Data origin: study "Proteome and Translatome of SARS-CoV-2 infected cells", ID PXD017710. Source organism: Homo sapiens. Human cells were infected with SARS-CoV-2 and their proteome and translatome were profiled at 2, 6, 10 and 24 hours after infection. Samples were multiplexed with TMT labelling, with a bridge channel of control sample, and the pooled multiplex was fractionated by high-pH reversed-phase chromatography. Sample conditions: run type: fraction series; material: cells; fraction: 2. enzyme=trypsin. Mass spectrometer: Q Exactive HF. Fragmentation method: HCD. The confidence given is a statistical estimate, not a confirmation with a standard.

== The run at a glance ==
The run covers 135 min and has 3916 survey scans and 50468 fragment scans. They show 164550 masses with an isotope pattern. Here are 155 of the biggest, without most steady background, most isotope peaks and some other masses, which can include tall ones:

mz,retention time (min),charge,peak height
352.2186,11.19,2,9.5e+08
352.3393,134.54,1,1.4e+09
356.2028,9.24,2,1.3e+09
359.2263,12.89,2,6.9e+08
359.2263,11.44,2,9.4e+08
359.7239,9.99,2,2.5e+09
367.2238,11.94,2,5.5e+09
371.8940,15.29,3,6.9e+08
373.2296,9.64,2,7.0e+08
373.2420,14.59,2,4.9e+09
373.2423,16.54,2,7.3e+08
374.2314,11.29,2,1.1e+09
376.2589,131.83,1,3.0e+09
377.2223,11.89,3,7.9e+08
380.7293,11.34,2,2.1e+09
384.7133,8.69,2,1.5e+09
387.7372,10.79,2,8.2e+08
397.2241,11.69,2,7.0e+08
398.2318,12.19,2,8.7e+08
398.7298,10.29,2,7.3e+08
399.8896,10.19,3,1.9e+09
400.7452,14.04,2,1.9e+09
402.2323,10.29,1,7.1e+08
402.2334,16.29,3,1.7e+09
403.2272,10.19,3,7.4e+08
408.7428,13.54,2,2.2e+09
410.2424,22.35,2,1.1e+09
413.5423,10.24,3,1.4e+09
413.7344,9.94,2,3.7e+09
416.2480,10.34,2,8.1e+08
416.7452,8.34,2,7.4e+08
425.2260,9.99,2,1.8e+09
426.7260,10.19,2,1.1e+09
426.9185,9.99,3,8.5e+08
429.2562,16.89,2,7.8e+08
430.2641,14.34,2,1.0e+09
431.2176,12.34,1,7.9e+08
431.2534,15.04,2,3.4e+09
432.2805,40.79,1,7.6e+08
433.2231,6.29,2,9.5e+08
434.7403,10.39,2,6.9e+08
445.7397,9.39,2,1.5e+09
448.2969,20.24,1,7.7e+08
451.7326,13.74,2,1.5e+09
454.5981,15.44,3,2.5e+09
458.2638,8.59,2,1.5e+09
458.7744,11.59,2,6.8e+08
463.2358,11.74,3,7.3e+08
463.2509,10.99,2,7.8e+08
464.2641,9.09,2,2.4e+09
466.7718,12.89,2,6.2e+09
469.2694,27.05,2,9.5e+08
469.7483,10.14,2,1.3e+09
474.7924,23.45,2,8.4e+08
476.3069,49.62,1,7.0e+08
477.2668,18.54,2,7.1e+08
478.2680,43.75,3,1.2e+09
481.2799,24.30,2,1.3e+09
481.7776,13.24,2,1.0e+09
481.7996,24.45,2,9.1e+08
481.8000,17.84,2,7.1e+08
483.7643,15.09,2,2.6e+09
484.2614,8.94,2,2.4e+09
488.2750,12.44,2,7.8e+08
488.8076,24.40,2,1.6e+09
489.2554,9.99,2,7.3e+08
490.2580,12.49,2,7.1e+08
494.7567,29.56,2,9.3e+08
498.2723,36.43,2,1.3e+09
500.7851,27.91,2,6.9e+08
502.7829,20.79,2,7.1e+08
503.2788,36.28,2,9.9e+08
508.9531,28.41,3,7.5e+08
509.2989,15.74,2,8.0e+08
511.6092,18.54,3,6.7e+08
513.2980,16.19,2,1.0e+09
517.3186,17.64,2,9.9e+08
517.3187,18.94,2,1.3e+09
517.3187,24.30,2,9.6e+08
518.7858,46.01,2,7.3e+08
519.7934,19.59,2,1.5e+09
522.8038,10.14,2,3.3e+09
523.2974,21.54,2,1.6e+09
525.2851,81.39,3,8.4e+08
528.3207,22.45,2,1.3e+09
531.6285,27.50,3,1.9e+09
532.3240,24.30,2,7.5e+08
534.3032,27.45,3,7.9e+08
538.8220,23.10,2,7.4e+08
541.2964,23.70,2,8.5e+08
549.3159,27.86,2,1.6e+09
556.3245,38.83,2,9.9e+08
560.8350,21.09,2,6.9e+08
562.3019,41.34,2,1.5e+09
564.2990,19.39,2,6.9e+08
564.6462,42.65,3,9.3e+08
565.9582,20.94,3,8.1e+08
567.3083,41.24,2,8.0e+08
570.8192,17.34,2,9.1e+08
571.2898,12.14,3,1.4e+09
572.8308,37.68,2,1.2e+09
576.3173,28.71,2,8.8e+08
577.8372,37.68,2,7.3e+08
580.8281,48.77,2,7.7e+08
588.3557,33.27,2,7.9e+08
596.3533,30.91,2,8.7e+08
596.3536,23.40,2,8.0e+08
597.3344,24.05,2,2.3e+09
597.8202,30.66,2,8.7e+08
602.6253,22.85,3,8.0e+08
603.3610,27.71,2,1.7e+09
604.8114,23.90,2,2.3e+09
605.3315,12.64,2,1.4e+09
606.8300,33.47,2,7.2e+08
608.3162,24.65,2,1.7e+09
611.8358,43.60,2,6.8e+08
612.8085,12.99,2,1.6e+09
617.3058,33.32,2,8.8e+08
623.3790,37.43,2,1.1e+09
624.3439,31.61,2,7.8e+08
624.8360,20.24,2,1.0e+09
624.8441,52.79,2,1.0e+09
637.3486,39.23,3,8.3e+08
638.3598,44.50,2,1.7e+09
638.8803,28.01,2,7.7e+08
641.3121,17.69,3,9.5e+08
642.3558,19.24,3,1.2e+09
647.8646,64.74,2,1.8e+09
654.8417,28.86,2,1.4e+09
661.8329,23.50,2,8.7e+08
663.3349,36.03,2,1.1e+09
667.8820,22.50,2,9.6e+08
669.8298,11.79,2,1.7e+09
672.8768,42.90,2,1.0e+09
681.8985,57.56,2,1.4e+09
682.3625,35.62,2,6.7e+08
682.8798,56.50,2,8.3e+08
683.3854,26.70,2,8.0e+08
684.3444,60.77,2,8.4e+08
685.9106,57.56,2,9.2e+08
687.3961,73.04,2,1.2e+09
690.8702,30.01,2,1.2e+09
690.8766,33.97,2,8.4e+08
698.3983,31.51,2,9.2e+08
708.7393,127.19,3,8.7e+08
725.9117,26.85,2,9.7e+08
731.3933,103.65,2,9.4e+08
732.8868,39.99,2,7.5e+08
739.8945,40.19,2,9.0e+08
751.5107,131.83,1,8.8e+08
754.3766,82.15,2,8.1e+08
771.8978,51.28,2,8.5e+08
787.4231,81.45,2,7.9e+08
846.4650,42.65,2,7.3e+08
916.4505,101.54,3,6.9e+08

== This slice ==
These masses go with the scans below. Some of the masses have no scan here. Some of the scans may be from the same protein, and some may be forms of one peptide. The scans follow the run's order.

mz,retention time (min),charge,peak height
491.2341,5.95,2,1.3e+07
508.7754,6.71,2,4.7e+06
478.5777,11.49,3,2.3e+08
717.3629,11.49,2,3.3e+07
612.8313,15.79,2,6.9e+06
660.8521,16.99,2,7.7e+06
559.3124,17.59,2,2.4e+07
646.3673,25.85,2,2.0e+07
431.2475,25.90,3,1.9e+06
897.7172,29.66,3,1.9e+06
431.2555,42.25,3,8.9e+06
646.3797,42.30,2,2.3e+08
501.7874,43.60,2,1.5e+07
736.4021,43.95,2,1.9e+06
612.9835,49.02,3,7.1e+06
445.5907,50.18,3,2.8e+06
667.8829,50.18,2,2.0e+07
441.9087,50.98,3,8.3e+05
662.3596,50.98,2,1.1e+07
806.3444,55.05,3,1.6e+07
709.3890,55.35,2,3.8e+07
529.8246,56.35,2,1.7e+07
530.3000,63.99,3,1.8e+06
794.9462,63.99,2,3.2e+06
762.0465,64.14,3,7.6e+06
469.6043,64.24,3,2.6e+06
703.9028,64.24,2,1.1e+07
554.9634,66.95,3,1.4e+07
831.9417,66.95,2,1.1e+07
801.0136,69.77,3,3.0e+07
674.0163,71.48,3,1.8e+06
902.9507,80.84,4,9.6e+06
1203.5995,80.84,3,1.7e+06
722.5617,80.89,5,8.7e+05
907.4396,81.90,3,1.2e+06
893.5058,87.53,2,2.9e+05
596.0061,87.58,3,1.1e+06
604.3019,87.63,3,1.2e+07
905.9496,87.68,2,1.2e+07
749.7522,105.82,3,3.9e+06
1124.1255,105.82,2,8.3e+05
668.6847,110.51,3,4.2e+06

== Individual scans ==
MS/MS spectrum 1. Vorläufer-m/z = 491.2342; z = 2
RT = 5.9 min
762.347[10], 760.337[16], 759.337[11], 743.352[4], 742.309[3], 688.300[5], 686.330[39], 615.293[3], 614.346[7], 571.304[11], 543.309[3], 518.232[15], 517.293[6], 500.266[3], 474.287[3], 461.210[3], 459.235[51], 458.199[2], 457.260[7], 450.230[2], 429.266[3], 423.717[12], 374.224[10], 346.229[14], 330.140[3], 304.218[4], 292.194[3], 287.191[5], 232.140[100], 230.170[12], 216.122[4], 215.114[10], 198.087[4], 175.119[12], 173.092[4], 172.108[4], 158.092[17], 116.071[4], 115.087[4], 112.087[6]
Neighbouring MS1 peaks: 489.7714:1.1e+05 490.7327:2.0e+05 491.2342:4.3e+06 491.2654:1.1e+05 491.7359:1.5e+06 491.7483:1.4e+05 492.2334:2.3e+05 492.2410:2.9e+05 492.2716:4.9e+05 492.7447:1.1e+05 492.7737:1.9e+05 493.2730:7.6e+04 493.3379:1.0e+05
First choice: (tmt)-GSM(ox)NDGR
Probability: 99%
Source protein: FACT complex subunit SSRP1 (SSRP1, Q08945)
Explained peaks: 112.087 immonium R-17, 158.092 y1-17, 175.119 y1, 215.114 y2-17, 230.170 whole tag, 232.140 y2, 287.191 b1, 330.140 y3-17, 346.229 a2, 374.224 b2, 457.260 b3-64, 459.235 precursor-64^2, 461.210 y4, 571.304 b4-64, 686.330 b5-64, 743.352 b6-64

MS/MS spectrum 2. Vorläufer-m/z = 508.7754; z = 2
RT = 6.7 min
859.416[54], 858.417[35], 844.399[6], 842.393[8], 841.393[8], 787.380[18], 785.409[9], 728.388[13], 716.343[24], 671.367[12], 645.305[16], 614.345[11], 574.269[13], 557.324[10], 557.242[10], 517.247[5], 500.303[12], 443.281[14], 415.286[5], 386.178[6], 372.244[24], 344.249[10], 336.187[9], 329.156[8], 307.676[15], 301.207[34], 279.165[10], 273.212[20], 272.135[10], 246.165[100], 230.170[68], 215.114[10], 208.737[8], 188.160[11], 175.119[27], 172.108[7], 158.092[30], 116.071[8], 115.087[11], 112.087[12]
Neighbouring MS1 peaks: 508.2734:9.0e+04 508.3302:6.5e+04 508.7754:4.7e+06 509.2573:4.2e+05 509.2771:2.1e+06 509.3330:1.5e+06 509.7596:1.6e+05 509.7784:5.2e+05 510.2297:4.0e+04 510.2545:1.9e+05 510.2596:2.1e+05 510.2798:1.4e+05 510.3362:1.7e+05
First choice: (tmt)-AAAGGGGGGGR
Probability: 99%
Source protein: Heterogeneous nuclear ribonucleoprotein L (HNRNPL, P14866)
Explained peaks: 112.087 immonium R-17, 158.092 y1-17, 175.119 y1, 215.114 y2-17, 230.170 whole tag, 272.135 y3-17, 273.212 a1, 301.207 b1, 329.156 y4-17, 344.249 a2, 372.244 b2, 386.178 y5-17, 415.286 a3, 443.281 b3, 500.303 b4, 517.247 y7, 557.242 y8-17, 557.324 b5, 574.269 y8, 614.345 b6, 645.305 y9, 671.367 b7, 716.343 y10, 728.388 b8, 785.409 b9

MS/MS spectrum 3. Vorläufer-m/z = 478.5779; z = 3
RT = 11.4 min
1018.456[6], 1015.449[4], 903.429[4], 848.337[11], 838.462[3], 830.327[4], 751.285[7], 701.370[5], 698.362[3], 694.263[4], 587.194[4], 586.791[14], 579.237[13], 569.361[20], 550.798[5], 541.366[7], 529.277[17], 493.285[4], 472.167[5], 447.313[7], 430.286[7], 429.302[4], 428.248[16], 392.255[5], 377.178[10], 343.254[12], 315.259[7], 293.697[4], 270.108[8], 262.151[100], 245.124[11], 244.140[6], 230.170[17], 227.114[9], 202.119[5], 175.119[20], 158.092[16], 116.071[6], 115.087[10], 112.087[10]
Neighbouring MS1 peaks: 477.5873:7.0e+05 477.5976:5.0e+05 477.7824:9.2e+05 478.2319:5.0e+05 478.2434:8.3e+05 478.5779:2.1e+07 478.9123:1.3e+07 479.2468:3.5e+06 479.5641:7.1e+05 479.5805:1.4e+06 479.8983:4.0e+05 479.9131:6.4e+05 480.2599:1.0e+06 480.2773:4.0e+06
First choice: (tmt)-ISRPGDSDDSR
Probability: 99%
Source protein: Heterogeneous nuclear ribonucleoprotein L (HNRNPL, P14866)
Explained peaks: 112.087 immonium R-17, 158.092 y1-17, 175.119 y1, 230.170 whole tag, 244.140 y2-18, 245.124 y2-17, 262.151 y2, 270.108 PGD internal, 293.697 b3^2, 315.259 a1, 343.254 b1, 377.178 y3, 428.248 b6^2, 430.286 b2, 472.167 PGDSD internal, 529.277 b8^2, 569.361 b3-17, 579.237 y5, 586.791 b9^2, 587.194 PGDSDD internal, 694.263 y6, 751.285 y7, 830.327 y8-18, 838.462 b6-17, 848.337 y8

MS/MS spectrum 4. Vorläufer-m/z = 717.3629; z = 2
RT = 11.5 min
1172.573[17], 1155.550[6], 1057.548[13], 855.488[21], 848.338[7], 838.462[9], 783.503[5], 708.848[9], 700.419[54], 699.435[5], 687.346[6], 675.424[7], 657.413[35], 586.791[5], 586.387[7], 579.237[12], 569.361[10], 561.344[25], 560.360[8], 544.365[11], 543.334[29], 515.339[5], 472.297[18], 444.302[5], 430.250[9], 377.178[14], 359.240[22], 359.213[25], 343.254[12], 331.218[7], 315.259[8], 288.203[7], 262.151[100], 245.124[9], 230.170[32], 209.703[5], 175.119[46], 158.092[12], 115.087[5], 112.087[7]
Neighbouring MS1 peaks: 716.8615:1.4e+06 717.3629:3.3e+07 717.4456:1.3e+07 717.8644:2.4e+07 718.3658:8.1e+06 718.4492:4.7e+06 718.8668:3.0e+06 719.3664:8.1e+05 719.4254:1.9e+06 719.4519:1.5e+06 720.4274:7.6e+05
Same neutral mass as scan 3, in a different charge state and at about the same time. Recurring here: that scan's b1, b9^2, y1, y2, y3, y5 and y8.
First choice: (tmt)-ISRPGDSDDSR
Probability: 99%
Source protein: Heterogeneous nuclear ribonucleoprotein L (HNRNPL, P14866)
Explained peaks: 112.087 immonium R-17, 158.092 y1-17, 175.119 y1, 230.170 whole tag, 245.124 y2-17, 262.151 y2, 315.259 a1, 343.254 b1, 377.178 y3, 569.361 b3-17, 579.237 y5, 586.387 b3, 586.791 b9^2, 708.848 precursor-17^2, 838.462 b6-17, 848.338 y8, 855.488 b6, 1057.548 b8, 1155.550 b9-17, 1172.573 b9

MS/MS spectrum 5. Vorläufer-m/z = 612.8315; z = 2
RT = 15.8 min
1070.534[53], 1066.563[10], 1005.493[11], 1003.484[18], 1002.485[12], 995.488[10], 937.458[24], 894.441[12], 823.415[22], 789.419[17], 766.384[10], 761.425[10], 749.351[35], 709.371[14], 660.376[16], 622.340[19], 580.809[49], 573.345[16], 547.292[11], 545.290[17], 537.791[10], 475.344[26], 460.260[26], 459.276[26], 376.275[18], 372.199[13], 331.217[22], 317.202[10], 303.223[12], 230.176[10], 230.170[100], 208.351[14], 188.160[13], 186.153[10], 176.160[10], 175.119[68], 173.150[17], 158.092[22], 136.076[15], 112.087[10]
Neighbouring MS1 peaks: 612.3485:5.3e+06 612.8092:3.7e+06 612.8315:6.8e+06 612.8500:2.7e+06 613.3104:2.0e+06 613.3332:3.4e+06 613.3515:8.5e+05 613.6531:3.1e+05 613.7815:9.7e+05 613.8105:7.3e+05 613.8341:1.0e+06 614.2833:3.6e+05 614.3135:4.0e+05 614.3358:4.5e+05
First choice: (tmt)-TQYSNNIR
Probability: 99%
Source protein: Ubiquitin-like modifier-activating enzyme 1 (UBA1, P22314)
Explained peaks: 112.087 immonium R-17, 136.076 immonium Y, 158.092 y1-17, 175.119 y1, 230.170 whole tag, 303.223 a1, 331.217 b1, 459.276 b2, 622.340 b3, 709.371 b4, 749.351 y6-17, 766.384 y6, 823.415 b5, 894.441 y7, 937.458 b6

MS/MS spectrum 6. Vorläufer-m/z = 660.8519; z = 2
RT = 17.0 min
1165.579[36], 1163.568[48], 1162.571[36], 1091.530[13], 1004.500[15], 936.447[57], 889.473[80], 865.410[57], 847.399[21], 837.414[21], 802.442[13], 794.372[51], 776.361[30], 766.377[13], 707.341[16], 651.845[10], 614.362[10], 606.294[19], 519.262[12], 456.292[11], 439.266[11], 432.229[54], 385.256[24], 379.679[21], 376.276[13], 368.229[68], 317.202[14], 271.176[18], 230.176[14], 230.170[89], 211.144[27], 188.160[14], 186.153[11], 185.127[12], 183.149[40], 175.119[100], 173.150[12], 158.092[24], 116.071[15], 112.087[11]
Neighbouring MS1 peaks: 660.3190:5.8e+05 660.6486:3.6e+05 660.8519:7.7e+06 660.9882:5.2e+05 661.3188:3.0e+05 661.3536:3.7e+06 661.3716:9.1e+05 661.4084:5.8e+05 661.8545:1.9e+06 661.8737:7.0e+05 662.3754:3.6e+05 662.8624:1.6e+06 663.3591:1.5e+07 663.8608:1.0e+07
First choice: (tmt)-SDSSTSAAPLR
Probability: 99%
Source protein: Peroxisome assembly protein 26 (PEX26, Q7Z412)
Explained peaks: 112.087 immonium R-17, 158.092 y1-17, 175.119 y1, 183.149 PL-28 internal, 211.144 PL internal, 230.170 whole tag, 271.176 y2-17, 317.202 b1, 368.229 y3-17, 385.256 y3, 432.229 b2, 439.266 y4-17, 456.292 y4, 519.262 b3, 606.294 b4, 614.362 y6, 651.845 precursor-18^2, 707.341 b5, 766.377 a6, 776.361 b6-18, 794.372 b6, 802.442 y8, 837.414 a7, 847.399 b7-18, 865.410 b7, 889.473 y9, 936.447 b8, 1004.500 y10

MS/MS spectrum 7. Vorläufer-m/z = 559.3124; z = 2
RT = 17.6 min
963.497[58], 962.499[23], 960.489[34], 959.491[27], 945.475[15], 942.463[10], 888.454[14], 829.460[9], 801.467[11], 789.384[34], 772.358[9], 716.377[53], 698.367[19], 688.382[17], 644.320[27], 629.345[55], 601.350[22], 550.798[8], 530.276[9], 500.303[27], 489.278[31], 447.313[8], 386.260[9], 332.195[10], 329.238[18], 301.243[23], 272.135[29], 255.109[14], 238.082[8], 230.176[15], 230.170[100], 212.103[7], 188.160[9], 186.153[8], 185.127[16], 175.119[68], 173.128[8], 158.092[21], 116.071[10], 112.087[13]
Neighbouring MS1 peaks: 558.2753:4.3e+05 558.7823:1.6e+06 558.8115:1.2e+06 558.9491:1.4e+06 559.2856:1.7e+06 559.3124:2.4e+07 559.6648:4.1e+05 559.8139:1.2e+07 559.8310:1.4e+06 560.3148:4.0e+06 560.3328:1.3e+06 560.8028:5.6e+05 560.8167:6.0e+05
First choice: (tmt)-VGNESLNR
Probability: 99%
Source protein: DNA-directed RNA polymerase I subunit RPA49 (POLR1E, Q9GZS1)
Explained peaks: 112.087 immonium R-17, 158.092 y1-17, 175.119 y1, 230.170 whole tag, 272.135 y2-17, 301.243 a1, 329.238 b1, 386.260 b2, 489.278 y4, 500.303 b3, 550.798 precursor-17^2, 601.350 a4, 629.345 b4, 688.382 a5, 698.367 b5-18, 716.377 b5, 772.358 y7-17, 789.384 y7, 801.467 a6, 829.460 b6

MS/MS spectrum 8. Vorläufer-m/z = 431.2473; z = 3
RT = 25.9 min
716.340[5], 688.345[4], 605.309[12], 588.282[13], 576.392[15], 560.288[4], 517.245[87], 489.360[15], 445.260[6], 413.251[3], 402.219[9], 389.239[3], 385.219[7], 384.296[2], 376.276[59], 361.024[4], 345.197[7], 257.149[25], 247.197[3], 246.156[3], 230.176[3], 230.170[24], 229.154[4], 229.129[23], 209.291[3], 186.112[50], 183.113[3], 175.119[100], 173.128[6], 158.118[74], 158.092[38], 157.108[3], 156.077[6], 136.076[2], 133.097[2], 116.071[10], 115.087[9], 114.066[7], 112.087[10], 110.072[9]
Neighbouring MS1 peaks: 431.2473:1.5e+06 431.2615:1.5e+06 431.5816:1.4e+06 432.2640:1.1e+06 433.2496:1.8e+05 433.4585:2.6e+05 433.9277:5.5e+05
First choice: (tmt)-DGDAQSLK(tmt)
Probability: 99%
Source protein: Ubiquitin carboxyl-terminal hydrolase 15 (USP15, Q9Y4E8)
Explained peaks: 230.170 whole tag, 345.197 b1, 376.276 y1, 402.219 b2, 489.360 y2, 517.245 b3, 560.288 a4, 576.392 y3, 588.282 b4, 688.345 a5, 716.340 b5

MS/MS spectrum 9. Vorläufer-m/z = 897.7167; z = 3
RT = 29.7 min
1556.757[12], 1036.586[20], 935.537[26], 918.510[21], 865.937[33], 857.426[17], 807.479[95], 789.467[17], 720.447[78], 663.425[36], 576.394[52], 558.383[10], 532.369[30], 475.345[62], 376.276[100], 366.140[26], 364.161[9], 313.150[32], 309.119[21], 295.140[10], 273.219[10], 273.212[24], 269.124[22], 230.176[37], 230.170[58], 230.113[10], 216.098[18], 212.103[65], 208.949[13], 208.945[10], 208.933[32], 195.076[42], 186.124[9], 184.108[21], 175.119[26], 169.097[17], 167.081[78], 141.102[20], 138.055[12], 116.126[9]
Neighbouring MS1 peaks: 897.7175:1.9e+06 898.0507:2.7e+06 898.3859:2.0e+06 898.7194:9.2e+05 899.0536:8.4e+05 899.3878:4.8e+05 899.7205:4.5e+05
First choice: unknown

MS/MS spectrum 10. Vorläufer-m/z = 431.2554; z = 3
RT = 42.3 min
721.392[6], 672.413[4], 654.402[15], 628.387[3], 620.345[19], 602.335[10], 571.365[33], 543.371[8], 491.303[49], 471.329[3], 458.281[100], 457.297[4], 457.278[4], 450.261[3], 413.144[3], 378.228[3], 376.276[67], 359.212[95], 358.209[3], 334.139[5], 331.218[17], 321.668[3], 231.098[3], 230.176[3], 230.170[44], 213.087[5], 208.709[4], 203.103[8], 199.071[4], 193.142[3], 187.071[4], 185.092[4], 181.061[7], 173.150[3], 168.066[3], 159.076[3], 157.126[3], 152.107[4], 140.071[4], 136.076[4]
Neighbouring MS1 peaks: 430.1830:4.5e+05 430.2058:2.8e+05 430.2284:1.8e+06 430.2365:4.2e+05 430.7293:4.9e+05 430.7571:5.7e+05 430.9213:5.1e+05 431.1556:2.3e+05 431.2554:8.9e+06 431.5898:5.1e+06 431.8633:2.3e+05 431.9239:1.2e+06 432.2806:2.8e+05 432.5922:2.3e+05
First choice: (tmt)-EVLTEDK(tmt)
Probability: 99%
Source protein: Ubiquitin-like modifier-activating enzyme 1 (UBA1, P22314)
Explained peaks: 203.103 TE-28 internal, 213.087 TE-18 internal, 230.170 whole tag, 231.098 TE internal, 331.218 a1, 359.212 b1, 376.276 y1, 458.281 b2, 491.303 y2, 543.371 a3, 571.365 b3, 602.335 y3-18, 620.345 y3, 654.402 b4-18, 672.413 b4, 721.392 y4

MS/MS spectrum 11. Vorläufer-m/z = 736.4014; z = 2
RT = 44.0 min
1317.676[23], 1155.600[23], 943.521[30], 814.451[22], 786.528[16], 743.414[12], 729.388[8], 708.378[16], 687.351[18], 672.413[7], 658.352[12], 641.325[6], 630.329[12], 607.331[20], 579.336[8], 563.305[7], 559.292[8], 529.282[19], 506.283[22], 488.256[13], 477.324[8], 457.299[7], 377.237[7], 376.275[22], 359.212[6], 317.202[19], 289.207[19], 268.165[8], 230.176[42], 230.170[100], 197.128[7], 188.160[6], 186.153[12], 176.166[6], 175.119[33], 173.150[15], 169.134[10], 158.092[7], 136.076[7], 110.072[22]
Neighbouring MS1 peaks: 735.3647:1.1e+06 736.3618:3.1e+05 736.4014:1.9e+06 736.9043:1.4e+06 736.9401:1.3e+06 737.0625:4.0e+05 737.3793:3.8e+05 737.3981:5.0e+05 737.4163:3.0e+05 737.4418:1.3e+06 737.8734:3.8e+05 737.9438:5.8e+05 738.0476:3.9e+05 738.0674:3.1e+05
First choice: (tmt)-SPDTLAPVASER
Probability: 99%
Source protein: CBP80/20-dependent translation initiation factor (CTIF, O43310)
Explained peaks: 158.092 y1-17, 175.119 y1, 230.170 whole tag, 268.165 APV internal, 289.207 a1, 317.202 b1, 529.282 b3, 630.329 b4, 641.325 y6-17, 658.352 y6, 729.388 y7, 743.414 b5, 814.451 b6, 943.521 y9, 1155.600 y11

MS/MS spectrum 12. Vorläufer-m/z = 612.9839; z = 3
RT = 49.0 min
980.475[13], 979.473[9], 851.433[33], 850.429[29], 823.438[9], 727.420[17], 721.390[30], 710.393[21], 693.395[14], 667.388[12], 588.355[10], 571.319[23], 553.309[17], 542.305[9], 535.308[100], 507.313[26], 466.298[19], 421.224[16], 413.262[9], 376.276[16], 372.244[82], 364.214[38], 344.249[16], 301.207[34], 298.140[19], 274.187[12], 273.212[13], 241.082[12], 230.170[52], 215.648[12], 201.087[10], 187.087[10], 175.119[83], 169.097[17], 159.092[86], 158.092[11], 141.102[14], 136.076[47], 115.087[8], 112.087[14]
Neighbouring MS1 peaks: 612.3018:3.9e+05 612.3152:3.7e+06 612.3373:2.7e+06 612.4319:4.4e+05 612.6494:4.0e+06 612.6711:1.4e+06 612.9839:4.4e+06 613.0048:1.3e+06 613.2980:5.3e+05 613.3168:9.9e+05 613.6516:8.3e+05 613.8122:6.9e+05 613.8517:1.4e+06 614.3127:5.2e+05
First choice: no confident match

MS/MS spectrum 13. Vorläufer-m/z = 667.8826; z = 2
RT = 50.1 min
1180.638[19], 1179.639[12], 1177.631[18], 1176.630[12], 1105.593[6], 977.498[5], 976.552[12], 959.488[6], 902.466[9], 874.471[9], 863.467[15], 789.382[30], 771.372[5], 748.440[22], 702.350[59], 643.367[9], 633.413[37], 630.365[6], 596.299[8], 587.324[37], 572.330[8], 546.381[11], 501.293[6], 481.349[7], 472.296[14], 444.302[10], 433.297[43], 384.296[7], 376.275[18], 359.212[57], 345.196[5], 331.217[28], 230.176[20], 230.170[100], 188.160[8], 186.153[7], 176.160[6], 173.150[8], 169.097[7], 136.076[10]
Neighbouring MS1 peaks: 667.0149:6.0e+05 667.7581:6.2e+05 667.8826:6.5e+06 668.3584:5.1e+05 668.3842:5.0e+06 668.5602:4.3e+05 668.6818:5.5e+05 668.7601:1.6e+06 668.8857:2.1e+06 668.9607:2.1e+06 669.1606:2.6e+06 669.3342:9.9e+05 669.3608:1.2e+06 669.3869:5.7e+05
First choice: (tmt)-EIDDSIGK(tmt)
Probability: 99%
Source protein: N-acetylgalactosamine-6-sulfatase (GALNS, P34059)
Explained peaks: 230.170 whole tag, 331.217 a1, 359.212 b1, 376.275 y1, 433.297 y2, 444.302 a2, 472.296 b2, 546.381 y3, 587.324 b3, 633.413 y4, 702.350 b4, 748.440 y5, 771.372 b5-18, 789.382 b5, 863.467 y6, 874.471 a6, 902.466 b6, 959.488 b7, 976.552 y7

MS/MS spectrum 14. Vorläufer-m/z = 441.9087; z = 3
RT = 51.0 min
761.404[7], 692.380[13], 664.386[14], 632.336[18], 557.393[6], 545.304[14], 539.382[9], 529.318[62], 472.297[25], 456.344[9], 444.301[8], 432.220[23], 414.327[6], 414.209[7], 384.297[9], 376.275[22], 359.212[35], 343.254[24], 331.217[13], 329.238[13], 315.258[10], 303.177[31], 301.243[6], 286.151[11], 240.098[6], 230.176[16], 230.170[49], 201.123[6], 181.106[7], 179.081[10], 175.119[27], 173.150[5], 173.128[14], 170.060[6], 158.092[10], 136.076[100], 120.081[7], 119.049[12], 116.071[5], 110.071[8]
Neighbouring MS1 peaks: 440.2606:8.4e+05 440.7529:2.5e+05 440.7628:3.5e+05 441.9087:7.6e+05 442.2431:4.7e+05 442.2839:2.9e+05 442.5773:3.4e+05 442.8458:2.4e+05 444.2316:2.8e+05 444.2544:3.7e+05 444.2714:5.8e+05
First choice: (tmt)-ELGYSLEQR
Probability: 99%
Source protein: Histone PARylation factor 1 (HPF1, Q9NWY4) (or a close relative)
Explained peaks: 136.076 immonium Y, 158.092 y1-17, 173.128 SL-28 internal, 175.119 y1, 201.123 SL internal, 230.170 whole tag, 286.151 y2-17, 303.177 y2, 331.217 a1, 359.212 b1, 414.209 y3-18, 432.220 y3, 444.301 a2, 472.297 b2, 529.318 b3, 545.304 y4, 632.336 y5, 664.386 a4, 692.380 b4, 761.404 b5-18

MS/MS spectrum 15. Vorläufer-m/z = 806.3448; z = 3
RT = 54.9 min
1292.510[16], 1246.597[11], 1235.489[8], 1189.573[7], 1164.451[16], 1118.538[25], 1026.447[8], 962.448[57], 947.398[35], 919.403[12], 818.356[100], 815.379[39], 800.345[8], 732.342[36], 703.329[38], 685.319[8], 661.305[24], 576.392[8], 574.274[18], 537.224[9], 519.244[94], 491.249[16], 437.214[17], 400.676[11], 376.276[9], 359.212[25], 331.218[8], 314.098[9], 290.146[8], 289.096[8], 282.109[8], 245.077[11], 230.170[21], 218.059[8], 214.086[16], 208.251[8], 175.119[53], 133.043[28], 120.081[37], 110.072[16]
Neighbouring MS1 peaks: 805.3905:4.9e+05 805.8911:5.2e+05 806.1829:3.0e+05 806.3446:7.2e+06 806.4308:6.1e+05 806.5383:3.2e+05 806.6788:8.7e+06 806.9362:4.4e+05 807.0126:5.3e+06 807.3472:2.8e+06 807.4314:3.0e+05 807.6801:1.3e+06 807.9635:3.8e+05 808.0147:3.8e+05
First choice: (tmt)-EC(cam)PSDEC(cam)GAGVFM(ox)ASHFDR
Probability: 99%
Source protein: Ubiquitin-ribosomal protein eS31 fusion protein (RPS27A, P62979)
Explained peaks: 110.072 immonium H, 120.081 immonium F, 133.043 immonium C(cam), 175.119 y1, 218.059 C(cam)G internal, 230.170 whole tag, 245.077 DE internal, 289.096 C(cam)GA internal, 290.146 y2, 331.218 a1, 359.212 b1, 437.214 y3, 491.249 a2, 519.244 b2, 574.274 y4, 661.305 y5, 685.319 b4-18, 703.329 b4, 732.342 y6, 800.345 y14^2, 815.379 y7-64, 818.356 b5, 919.403 a6, 947.398 b6, 962.448 y8-64, 1026.447 y8, 1118.538 y10-64, 1164.451 b8, 1189.573 y11-64, 1235.489 b9, 1246.597 y12-64, 1292.510 b10

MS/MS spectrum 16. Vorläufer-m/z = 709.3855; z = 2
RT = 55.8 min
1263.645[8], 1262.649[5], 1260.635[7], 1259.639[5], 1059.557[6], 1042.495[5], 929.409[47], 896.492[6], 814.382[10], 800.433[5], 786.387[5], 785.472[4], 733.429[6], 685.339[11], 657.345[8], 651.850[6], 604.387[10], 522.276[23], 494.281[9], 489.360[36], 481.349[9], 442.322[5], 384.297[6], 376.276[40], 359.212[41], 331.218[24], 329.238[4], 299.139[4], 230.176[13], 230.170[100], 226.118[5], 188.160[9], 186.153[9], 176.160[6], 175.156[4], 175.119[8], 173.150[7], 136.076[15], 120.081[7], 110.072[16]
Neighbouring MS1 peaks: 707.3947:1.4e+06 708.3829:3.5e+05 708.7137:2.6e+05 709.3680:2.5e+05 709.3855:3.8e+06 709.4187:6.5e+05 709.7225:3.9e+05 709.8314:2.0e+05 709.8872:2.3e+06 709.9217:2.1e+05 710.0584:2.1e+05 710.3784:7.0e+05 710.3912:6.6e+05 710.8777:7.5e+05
First choice: (tmt)-EYYEDIK(tmt)
Probability: 99%
Source protein: Lipid droplet-associated hydrolase (LDAH, Q9H6V9)
Explained peaks: 136.076 immonium Y, 230.170 whole tag, 331.218 a1, 359.212 b1, 376.276 y1, 489.360 y2, 494.281 a2, 522.276 b2, 604.387 y3, 657.345 a3, 685.339 b3, 733.429 y4, 786.387 a4, 814.382 b4, 896.492 y5, 929.409 b5, 1042.495 b6, 1059.557 y6

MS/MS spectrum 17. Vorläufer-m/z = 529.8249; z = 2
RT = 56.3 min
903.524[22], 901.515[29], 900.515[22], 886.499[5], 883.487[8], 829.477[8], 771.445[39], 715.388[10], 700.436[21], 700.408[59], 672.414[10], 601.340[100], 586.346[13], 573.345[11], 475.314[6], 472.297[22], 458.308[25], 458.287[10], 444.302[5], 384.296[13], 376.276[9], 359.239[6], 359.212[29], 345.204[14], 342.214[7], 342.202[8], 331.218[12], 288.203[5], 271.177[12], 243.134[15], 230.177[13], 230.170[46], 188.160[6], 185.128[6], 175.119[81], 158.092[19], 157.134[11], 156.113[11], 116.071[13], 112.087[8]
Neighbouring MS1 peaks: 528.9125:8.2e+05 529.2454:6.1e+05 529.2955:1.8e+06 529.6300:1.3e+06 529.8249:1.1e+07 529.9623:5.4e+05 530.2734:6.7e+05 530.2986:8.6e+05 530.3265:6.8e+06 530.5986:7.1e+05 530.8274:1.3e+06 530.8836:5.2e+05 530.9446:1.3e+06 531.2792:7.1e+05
First choice: (tmt)-ELEVAIR
Probability: 99%
Source protein: Plasma alpha-L-fucosidase (FUCA2, Q9BTY2)
Explained peaks: 112.087 immonium R-17, 157.134 AI-28 internal, 158.092 y1-17, 175.119 y1, 185.128 AI internal, 230.170 whole tag, 243.134 LE internal, 271.177 y2-17, 288.203 y2, 331.218 a1, 342.202 LEV internal, 342.214 y3-17, 359.212 b1, 359.239 y3, 444.302 a2, 458.308 y4, 472.297 b2, 573.345 a3, 601.340 b3, 672.414 a4, 700.408 b4, 700.436 y6, 771.445 b5

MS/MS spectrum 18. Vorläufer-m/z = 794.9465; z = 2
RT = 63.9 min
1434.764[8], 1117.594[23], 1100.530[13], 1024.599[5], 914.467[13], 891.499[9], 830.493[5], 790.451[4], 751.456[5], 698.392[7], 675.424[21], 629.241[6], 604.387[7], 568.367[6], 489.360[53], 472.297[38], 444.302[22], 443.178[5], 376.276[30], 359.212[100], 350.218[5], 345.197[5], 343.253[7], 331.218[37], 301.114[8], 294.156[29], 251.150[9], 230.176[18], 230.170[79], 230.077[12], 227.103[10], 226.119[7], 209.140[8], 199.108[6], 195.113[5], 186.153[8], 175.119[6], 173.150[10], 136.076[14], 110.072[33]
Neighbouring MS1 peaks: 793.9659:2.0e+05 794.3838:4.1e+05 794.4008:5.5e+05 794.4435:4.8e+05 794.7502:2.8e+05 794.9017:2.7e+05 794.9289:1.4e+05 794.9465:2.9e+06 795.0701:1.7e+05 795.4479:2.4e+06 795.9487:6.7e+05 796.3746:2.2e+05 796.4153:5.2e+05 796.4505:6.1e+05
First choice: (tmt)-ELPETDADLK(tmt)
Probability: 99%
Source protein: Histone PARylation factor 1 (HPF1, Q9NWY4) (or a close relative)
Explained peaks: 199.108 PE-28 internal, 227.103 PE internal, 230.170 whole tag, 331.218 a1, 359.212 b1, 376.276 y1, 443.178 PETD internal, 444.302 a2, 472.297 b2, 489.360 y2, 604.387 y3, 629.241 PETDAD internal, 675.424 y4, 698.392 b4, 790.451 y5, 891.499 y6, 914.467 b6, 1100.530 b8, 1117.594 y8

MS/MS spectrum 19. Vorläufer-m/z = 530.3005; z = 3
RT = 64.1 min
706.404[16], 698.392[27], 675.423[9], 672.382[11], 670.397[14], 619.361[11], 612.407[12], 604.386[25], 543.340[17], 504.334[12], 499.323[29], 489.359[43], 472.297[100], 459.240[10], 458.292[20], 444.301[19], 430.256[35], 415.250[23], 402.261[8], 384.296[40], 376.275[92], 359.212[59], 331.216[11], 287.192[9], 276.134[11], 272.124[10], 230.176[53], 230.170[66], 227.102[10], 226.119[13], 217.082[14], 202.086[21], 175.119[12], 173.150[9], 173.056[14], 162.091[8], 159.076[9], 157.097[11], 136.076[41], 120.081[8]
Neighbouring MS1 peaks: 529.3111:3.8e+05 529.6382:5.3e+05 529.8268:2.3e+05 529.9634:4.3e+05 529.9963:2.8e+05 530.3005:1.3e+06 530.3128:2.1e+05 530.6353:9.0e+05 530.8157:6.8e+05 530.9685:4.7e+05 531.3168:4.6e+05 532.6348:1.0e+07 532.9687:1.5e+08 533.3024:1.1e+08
The same neutral mass as scan 18, in a different charge state and at about the same time. Recurring here: scan 18's b1, b2, b4, y1, y2, y3 and y4.
First choice: (tmt)-ELPETDADLK(tmt)
Probability: 99%
Source protein: Histone PARylation factor 1 (HPF1, Q9NWY4) (or a close relative)
Explained peaks: 230.170 whole tag, 331.216 a1, 359.212 b1, 376.275 y1, 444.301 a2, 472.297 b2, 489.359 y2, 604.386 y3, 670.397 a4, 675.423 y4, 698.392 b4

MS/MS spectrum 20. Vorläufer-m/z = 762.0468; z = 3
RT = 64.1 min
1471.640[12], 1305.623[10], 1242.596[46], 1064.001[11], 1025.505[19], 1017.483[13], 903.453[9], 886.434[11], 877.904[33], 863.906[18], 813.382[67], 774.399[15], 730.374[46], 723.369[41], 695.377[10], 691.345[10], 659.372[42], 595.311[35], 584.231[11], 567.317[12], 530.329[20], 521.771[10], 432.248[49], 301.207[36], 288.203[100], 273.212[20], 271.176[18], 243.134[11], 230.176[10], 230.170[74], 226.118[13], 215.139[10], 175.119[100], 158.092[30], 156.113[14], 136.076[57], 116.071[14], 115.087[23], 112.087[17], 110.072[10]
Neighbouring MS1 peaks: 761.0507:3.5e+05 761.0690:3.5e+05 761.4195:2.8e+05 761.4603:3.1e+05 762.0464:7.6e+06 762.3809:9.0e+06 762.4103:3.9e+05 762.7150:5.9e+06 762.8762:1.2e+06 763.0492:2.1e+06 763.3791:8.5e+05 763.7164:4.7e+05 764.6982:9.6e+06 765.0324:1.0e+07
First choice: (tmt)-AMYQYRPQNEDELELR
Probability: 99%
Source protein: Vinexin (SORBS3, O60504)
Explained peaks: 112.087 immonium R-17, 136.076 immonium Y, 158.092 y1-17, 175.119 y1, 215.139 EL-28 internal, 226.118 PQ internal, 230.170 whole tag, 243.134 EL internal, 271.176 y2-17, 273.212 a1, 288.203 y2, 301.207 b1, 432.248 b2, 521.771 b6^2, 530.329 y4, 567.317 a3, 584.231 PQNED internal, 595.311 b3, 659.372 y5, 691.345 b9^2, 695.377 a4, 723.369 b4, 774.399 y6, 813.382 b11^2, 877.904 b12^2, 886.434 b5, 1017.483 y8, 1025.505 b6-17, 1242.596 y10

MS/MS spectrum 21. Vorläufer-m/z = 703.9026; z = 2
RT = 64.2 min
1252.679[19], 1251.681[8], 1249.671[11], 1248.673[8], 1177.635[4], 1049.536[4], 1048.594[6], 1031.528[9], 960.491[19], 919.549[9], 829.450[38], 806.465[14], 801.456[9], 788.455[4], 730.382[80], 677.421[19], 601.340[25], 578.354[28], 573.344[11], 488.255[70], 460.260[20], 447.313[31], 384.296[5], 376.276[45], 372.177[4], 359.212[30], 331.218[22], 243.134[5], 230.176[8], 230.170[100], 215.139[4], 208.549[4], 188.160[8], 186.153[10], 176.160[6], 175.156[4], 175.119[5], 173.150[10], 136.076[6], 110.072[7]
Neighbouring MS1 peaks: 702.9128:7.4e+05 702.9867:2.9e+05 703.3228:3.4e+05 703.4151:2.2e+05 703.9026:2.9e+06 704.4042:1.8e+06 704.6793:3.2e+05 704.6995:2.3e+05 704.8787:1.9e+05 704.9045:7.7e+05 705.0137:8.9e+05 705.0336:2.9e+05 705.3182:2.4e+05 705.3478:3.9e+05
First choice: (tmt)-EEIEVMAK(tmt)
Probability: 99%
Source protein: CAAX prenyl protease 1 homolog (ZMPSTE24, O75844)
Explained peaks: 215.139 EI-28 internal, 230.170 whole tag, 243.134 EI internal, 331.218 a1, 359.212 b1, 372.177 EIE internal, 376.276 y1, 447.313 y2, 460.260 a2, 488.255 b2, 573.344 a3, 578.354 y3, 601.340 b3, 677.421 y4, 730.382 b4, 788.455 y5-18, 801.456 a5, 806.465 y5, 829.450 b5, 919.549 y6, 960.491 b6, 1031.528 b7, 1048.594 y7

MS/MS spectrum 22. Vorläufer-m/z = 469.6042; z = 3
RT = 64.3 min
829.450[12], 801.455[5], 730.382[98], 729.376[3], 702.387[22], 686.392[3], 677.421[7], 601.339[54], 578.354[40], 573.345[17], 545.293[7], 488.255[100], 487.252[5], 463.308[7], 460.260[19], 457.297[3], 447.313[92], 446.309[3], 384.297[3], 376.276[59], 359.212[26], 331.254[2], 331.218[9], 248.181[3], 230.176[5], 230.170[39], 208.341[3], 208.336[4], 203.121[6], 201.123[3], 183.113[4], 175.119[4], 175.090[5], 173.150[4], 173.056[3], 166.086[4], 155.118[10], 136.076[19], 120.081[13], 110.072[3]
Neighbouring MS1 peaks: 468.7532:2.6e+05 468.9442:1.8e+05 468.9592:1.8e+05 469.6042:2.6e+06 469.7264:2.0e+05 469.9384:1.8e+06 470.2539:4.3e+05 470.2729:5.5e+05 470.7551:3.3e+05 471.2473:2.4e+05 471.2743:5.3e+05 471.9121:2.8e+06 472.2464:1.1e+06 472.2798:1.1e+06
Same neutral mass as scan 21, at another charge and at about the same time. The peaks in common include that scan's b2, b3, b4, b5, y1, y2, y3 and y4.
First choice: (tmt)-EEIEVMAK(tmt)
Probability: 99%
Source protein: CAAX prenyl protease 1 homolog (ZMPSTE24, O75844)
Explained peaks: 230.170 whole tag, 331.218 a1, 359.212 b1, 376.276 y1, 447.313 y2, 460.260 a2, 488.255 b2, 573.345 a3, 578.354 y3, 601.339 b3, 677.421 y4, 702.387 a4, 730.382 b4, 801.455 a5, 829.450 b5

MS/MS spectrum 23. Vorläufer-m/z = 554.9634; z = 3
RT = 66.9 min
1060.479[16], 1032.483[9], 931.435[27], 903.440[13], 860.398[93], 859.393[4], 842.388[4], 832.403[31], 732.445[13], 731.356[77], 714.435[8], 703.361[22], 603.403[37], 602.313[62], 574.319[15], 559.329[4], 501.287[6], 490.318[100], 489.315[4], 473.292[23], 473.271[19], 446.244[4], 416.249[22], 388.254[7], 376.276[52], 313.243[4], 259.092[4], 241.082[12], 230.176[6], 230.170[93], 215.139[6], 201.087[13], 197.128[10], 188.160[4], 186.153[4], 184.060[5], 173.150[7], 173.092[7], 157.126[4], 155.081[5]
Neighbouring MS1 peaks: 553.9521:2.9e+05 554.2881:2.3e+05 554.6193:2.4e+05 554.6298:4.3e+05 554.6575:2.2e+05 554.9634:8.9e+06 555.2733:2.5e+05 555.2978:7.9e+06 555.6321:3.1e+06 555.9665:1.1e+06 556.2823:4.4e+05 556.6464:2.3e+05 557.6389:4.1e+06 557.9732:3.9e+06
First choice: (tmt)-WGEEEAELNK(tmt)
Probability: 99%
Source protein: Cysteine--tRNA ligase, cytoplasmic (CARS1, P49589)
Explained peaks: 173.092 EA-28 internal, 201.087 EA internal, 230.170 whole tag, 241.082 EE-18 internal, 259.092 EE internal, 376.276 y1, 388.254 a1, 416.249 b1, 473.271 b2, 473.292 y2-17, 490.318 y2, 574.319 a3, 602.313 b3, 603.403 y3, 703.361 a4, 714.435 y4-18, 731.356 b4, 732.445 y4, 832.403 a5, 842.388 b5-18, 860.398 b5, 903.440 a6, 931.435 b6, 1032.483 a7, 1060.479 b7

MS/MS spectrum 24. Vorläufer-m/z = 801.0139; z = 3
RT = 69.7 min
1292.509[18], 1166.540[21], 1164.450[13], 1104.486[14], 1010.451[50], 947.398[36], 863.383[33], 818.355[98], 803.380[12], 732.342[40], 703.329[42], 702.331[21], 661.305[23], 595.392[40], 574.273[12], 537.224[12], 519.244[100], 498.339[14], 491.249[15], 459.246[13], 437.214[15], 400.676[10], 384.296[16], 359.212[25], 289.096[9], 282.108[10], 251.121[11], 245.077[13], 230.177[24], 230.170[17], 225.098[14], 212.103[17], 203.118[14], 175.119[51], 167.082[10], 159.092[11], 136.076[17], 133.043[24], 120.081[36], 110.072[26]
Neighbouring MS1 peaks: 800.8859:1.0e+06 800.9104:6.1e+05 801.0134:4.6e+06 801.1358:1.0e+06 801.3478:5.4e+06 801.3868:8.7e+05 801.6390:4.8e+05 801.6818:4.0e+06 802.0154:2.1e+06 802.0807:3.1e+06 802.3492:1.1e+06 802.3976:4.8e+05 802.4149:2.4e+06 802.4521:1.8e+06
Compared with scan 15, this peptide measures about 15.99 Da lighter. Shared peaks include that scan's b6, b8, b10, y1, y3, y4, y5 and y6. Moved by the same mass: that scan's y8 to 1010.451.
First choice: (tmt)-EC(cam)PSDEC(cam)GAGVFMASHFDR
Probability: 99%
Source protein: Ubiquitin-ribosomal protein eS31 fusion protein (RPS27A, P62979)
Explained peaks: 110.072 immonium H, 120.081 immonium F, 133.043 immonium C(cam), 175.119 y1, 225.098 SH internal, 230.170 whole tag, 245.077 DE internal, 289.096 C(cam)GA internal, 359.212 b1, 437.214 y3, 491.249 a2, 519.244 b2, 574.273 y4, 661.305 y5, 703.329 b4, 732.342 y6, 818.355 b5, 863.383 y7, 947.398 b6, 1010.451 y8, 1164.450 b8, 1166.540 y10, 1292.509 b10

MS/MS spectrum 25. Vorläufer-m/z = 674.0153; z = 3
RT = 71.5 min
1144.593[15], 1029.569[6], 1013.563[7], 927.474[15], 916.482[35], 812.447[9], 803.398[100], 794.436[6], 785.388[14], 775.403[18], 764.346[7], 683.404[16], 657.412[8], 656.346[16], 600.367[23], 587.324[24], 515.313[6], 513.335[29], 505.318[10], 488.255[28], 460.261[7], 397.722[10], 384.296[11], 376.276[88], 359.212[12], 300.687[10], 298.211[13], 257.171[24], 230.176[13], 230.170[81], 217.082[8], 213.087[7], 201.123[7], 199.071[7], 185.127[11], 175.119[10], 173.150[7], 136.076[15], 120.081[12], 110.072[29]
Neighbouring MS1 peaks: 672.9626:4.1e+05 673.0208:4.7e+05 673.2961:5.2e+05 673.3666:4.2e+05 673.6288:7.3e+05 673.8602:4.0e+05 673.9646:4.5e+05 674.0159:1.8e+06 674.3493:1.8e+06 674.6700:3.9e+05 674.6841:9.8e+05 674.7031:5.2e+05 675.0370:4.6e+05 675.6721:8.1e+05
First choice: (tmt)-EEVSEILDEM(ox)SHK(tmt)
Probability: 99%
Source protein: Dihydroxyacetone phosphate acyltransferase (GNPAT, O15228)
Explained peaks: 110.072 immonium H, 199.071 SE-18 internal, 217.082 SE internal, 230.170 whole tag, 257.171 y2^2, 300.687 y3^2, 359.212 b1, 376.276 y1, 460.261 a2, 488.255 b2, 513.335 y2, 587.324 b3, 600.367 y3, 656.346 b4-18, 683.404 y4-64, 775.403 a5, 785.388 b5-18, 803.398 b5, 812.447 y5-64, 916.482 b6, 927.474 y6-64, 1029.569 b7, 1144.593 b8

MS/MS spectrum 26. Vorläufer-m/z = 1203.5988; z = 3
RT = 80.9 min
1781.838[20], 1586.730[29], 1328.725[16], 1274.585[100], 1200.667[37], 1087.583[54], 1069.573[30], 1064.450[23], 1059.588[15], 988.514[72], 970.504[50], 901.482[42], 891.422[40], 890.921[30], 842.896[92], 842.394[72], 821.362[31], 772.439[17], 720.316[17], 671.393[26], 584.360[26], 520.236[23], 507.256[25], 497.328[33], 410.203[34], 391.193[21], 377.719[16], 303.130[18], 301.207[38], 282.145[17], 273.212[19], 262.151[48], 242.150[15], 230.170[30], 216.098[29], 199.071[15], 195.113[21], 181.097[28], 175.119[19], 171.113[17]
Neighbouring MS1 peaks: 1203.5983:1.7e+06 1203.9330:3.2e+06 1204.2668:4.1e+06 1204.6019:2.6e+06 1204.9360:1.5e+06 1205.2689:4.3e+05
First choice: (tmt)-APVSSTESVIQSNTPTPPPSQPLNETAEEESR
Probability: 99%
Source protein: Echinoderm microtubule-associated protein-like 4 (EML4, Q9HC35)
Explained peaks: 175.119 y1, 195.113 PP internal, 216.098 QS internal, 230.170 whole tag, 242.150 IQ internal, 262.151 y2, 273.212 a1, 282.145 PPS internal, 301.207 b1, 303.130 SNT internal, 391.193 y3, 410.203 PPSQ internal, 497.328 b3, 507.256 PPPSQ internal, 520.236 y4, 584.360 b4, 671.393 b5, 720.316 y6, 772.439 b6, 821.362 y7, 842.394 y15^2, 842.896 y15^2 isotope, 890.921 y16^2, 891.422 y16^2 isotope, 901.482 b7, 970.504 b8-18, 988.514 b8, 1059.588 a9, 1064.450 y9, 1069.573 b9-18, 1087.583 b9, 1200.667 b10, 1274.585 y11, 1328.725 b11, 1586.730 y14

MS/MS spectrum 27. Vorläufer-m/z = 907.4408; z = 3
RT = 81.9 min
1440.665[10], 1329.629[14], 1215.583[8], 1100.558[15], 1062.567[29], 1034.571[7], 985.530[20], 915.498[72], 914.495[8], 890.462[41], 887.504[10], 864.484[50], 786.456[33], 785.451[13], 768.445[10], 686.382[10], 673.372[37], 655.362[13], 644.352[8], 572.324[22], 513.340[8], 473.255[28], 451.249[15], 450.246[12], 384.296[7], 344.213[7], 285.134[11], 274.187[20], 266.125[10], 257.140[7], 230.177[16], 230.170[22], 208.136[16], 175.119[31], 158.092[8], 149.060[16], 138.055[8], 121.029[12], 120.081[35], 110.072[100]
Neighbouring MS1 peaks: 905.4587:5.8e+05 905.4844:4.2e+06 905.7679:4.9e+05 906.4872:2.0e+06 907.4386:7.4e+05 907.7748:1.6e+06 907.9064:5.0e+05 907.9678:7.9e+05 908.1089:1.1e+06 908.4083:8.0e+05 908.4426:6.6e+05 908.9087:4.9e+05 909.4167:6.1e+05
First choice: (tmt)-NEVTLEFHQNDDAEVSLM(ox)EVR
Probability: 90%
Source protein: FACT complex subunit SSRP1 (SSRP1, Q08945)
Explained peaks: 110.072 immonium H, 120.081 immonium F, 158.092 y1-17, 175.119 y1, 230.170 whole tag, 257.140 FH-28 internal, 266.125 HQ internal, 274.187 y2, 285.134 FH internal, 344.213 b1, 473.255 b2, 572.324 b3, 655.362 b4-18, 673.372 b4, 686.382 y6-64, 768.445 b5-18, 785.451 y7-64, 786.456 b5, 887.504 a6, 914.495 y8-64, 915.498 b6, 985.530 y9-64, 1034.571 a7, 1062.567 b7, 1100.558 y10-64, 1215.583 y11-64, 1329.629 y12-64

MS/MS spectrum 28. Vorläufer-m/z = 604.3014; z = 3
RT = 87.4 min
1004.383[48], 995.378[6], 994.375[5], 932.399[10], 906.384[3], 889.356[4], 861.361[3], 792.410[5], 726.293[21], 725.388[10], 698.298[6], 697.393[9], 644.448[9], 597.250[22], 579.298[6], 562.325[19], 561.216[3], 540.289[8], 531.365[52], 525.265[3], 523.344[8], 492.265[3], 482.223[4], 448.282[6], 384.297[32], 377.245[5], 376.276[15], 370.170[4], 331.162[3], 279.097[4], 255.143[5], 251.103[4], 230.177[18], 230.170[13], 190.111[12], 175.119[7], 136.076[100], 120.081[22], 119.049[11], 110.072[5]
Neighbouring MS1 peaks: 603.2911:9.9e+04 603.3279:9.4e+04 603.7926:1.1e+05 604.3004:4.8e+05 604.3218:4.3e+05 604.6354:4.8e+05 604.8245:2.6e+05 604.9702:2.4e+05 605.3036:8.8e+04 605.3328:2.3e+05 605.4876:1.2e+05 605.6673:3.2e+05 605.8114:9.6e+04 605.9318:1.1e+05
First choice: (tmt)-FDSVNLEEAC(cam)LER
Probability: 90%
Source protein: Adenylate cyclase type 9 (ADCY9, O60503)
Explained peaks: 120.081 immonium F, 175.119 y1, 230.170 whole tag, 492.265 b2, 579.298 b3, 792.410 b5

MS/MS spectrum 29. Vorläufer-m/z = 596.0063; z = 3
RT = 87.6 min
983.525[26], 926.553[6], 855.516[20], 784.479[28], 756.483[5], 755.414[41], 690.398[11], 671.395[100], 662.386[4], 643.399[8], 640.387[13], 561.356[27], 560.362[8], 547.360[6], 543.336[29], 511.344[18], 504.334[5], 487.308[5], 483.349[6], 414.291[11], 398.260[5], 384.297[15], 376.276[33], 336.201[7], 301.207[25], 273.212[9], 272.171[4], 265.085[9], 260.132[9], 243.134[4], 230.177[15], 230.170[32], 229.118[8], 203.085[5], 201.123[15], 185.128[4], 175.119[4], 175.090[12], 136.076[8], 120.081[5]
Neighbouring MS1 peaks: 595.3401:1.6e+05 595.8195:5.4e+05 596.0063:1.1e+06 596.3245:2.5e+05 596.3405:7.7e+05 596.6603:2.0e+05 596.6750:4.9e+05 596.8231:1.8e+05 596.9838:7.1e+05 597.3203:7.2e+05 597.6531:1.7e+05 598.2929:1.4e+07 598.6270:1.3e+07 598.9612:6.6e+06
First choice: (tmt)-APIEDLDLEGQK(tmt)
Probability: 99%
Source protein: Triple functional domain protein (TRIO, O75962)
Explained peaks: 230.170 whole tag, 273.212 a1, 301.207 b1, 376.276 y1, 398.260 b2, 483.349 a3, 487.308 y2-17, 504.334 y2, 511.344 b3, 561.356 y3, 640.387 b4, 690.398 y4, 755.414 b5, 983.525 b7

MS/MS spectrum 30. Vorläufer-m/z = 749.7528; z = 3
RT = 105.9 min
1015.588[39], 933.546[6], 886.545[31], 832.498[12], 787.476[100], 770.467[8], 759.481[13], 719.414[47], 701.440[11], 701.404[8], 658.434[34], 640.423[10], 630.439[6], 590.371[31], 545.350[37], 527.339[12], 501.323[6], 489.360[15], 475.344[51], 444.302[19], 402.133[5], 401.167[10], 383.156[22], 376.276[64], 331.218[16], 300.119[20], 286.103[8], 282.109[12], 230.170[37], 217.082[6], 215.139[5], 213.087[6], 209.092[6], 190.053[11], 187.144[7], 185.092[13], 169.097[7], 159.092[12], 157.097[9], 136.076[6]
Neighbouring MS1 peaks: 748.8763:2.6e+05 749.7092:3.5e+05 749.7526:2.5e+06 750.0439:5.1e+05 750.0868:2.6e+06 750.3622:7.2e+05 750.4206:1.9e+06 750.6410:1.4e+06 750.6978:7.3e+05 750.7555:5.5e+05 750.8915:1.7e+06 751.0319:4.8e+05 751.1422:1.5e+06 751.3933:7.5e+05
First choice: (tmt)-TITLEVEPSDTIEN(deam)VK(tmt)
Probability: 99%
Source protein: Ubiquitin-ribosomal protein eS31 fusion protein (RPS27A, P62979) (or a close relative)
Explained peaks: 157.097 PS-28 internal, 185.092 PS internal, 187.144 IT-28 internal, 215.139 IT internal, 217.082 DT internal, 230.170 whole tag, 282.109 PSD-18 internal, 300.119 PSD internal, 331.218 b1, 376.276 y1, 401.167 PSDT internal, 444.302 b2, 475.344 y2, 527.339 b3-18, 545.350 b3, 590.371 y3, 630.439 a4, 640.423 b4-18, 658.434 b4, 701.404 y4-18, 719.414 y4, 759.481 a5, 787.476 b5, 832.498 y5, 886.545 b6, 933.546 y6, 1015.588 b7

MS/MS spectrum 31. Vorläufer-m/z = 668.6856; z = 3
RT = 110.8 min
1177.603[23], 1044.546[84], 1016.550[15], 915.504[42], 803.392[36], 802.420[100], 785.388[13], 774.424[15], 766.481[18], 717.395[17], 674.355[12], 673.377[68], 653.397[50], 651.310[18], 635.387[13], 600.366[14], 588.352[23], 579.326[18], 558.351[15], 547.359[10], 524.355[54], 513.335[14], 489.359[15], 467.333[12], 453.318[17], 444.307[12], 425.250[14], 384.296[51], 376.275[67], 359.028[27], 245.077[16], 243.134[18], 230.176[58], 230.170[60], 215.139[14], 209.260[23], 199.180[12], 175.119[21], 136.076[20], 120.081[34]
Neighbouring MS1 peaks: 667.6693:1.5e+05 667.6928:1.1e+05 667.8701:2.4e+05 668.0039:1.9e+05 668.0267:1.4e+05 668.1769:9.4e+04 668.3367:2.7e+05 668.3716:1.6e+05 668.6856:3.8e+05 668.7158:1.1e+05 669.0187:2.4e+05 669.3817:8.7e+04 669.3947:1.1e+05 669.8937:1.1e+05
Compared with scan 25, the neutral mass is about 15.99 Da lighter. The peaks in common include that scan's b5, y1, y2 and y3.
First choice: (tmt)-EEVSEILDEMSHK(tmt)
Probability: 90%
Source protein: Dihydroxyacetone phosphate acyltransferase (GNPAT, O15228)
Explained peaks: 230.170 whole tag, 376.275 y1, 513.335 y2, 600.366 y3, 674.355 b4, 785.388 b5-18, 803.392 b5

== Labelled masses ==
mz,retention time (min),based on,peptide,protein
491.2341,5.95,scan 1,(tmt)-GSM(ox)NDGR,SSRP1
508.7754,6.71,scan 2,(tmt)-AAAGGGGGGGR,HNRNPL
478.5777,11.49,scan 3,(tmt)-ISRPGDSDDSR,HNRNPL
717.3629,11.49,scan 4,(tmt)-ISRPGDSDDSR,HNRNPL
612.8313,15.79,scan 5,(tmt)-TQYSNNIR,UBA1
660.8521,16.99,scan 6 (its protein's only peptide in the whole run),(tmt)-SDSSTSAAPLR,PEX26 (rests on one peptide)
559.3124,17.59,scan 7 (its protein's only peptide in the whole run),(tmt)-VGNESLNR,POLR1E (rests on one peptide)
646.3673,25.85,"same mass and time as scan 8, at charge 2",(tmt)-DGDAQSLK(tmt),USP15
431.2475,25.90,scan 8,(tmt)-DGDAQSLK(tmt),USP15
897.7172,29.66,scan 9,unassigned,-
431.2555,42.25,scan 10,(tmt)-EVLTEDK(tmt),UBA1
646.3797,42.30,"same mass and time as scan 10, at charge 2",(tmt)-EVLTEDK(tmt),UBA1
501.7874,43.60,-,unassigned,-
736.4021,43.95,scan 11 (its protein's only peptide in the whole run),(tmt)-SPDTLAPVASER,CTIF (rests on one peptide)
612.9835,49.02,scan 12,unassigned,-
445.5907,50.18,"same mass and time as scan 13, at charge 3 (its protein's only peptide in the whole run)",(tmt)-EIDDSIGK(tmt),GALNS (rests on one peptide)
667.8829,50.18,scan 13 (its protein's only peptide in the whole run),(tmt)-EIDDSIGK(tmt),GALNS (rests on one peptide)
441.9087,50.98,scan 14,(tmt)-ELGYSLEQR,HPF1 (or a close relative)
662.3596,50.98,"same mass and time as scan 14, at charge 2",(tmt)-ELGYSLEQR,HPF1 (or a close relative)
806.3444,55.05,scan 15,(tmt)-EC(cam)PSDEC(cam)GAGVFM(ox)ASHFDR,RPS27A
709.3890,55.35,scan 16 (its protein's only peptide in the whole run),(tmt)-EYYEDIK(tmt),LDAH (rests on one peptide)
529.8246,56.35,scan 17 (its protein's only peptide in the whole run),(tmt)-ELEVAIR,FUCA2 (rests on one peptide)
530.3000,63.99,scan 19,(tmt)-ELPETDADLK(tmt),HPF1 (or a close relative)
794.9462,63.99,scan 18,(tmt)-ELPETDADLK(tmt),HPF1 (or a close relative)
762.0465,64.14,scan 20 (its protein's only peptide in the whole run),(tmt)-AMYQYRPQNEDELELR,SORBS3 (rests on one peptide)
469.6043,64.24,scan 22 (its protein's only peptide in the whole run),(tmt)-EEIEVMAK(tmt),ZMPSTE24 (rests on one peptide)
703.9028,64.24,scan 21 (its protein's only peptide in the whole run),(tmt)-EEIEVMAK(tmt),ZMPSTE24 (rests on one peptide)
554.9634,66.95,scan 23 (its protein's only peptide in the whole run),(tmt)-WGEEEAELNK(tmt),CARS1 (rests on one peptide)
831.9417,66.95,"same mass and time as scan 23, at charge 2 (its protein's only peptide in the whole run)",(tmt)-WGEEEAELNK(tmt),CARS1 (rests on one peptide)
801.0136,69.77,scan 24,(tmt)-EC(cam)PSDEC(cam)GAGVFMASHFDR,RPS27A
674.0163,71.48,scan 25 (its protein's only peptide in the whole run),(tmt)-EEVSEILDEM(ox)SHK(tmt),GNPAT (rests on one peptide)
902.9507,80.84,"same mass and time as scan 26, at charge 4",(tmt)-APVSSTESVIQSNTPTPPPSQPLNETAEEESR,EML4
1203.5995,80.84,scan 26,(tmt)-APVSSTESVIQSNTPTPPPSQPLNETAEEESR,EML4
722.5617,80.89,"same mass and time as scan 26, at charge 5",(tmt)-APVSSTESVIQSNTPTPPPSQPLNETAEEESR,EML4
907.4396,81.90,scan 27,(tmt)-NEVTLEFHQNDDAEVSLM(ox)EVR,SSRP1
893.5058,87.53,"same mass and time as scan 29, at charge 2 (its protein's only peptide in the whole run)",(tmt)-APIEDLDLEGQK(tmt),TRIO (rests on one peptide)
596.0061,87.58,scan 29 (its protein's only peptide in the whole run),(tmt)-APIEDLDLEGQK(tmt),TRIO (rests on one peptide)
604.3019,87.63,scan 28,(tmt)-FDSVNLEEAC(cam)LER,ADCY9
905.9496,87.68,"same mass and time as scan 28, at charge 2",(tmt)-FDSVNLEEAC(cam)LER,ADCY9
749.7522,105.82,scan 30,(tmt)-TITLEVEPSDTIEN(deam)VK(tmt),RPS27A (or a close relative)
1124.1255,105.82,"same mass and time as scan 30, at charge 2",(tmt)-TITLEVEPSDTIEN(deam)VK(tmt),RPS27A (or a close relative)
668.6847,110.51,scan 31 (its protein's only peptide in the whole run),(tmt)-EEVSEILDEMSHK(tmt),GNPAT (rests on one peptide)

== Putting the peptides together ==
- Scans 1 and 27: 2 peptides of FACT complex subunit SSRP1 (SSRP1, Q08945). These scans cover residues 16-22 and 144-164 of its 709 residues.
- Scans 2, 3 and 4: 2 peptides of Heterogeneous nuclear ribonucleoprotein L (HNRNPL, P14866). These scans cover residues 36-46 and 179-189 of its 589 residues.
- Scans 5 and 10: 2 peptides of Ubiquitin-like modifier-activating enzyme 1 (UBA1, P22314). These scans cover residues 437-443 and 716-723 of its 1058 residues.
- Scans 14, 18 and 19: 2 peptides of Histone PARylation factor 1 (HPF1, Q9NWY4). These scans cover residues 198-206 and 240-249 of its 346 residues. Each could also come from a close relative.
- Scans 15, 24 and 30: 2 peptides of Ubiquitin-ribosomal protein eS31 fusion protein (RPS27A, P62979). These scans cover residues 12-27 and 120-138 of its 156 residues. 1 of the peptides could also come from a close relative.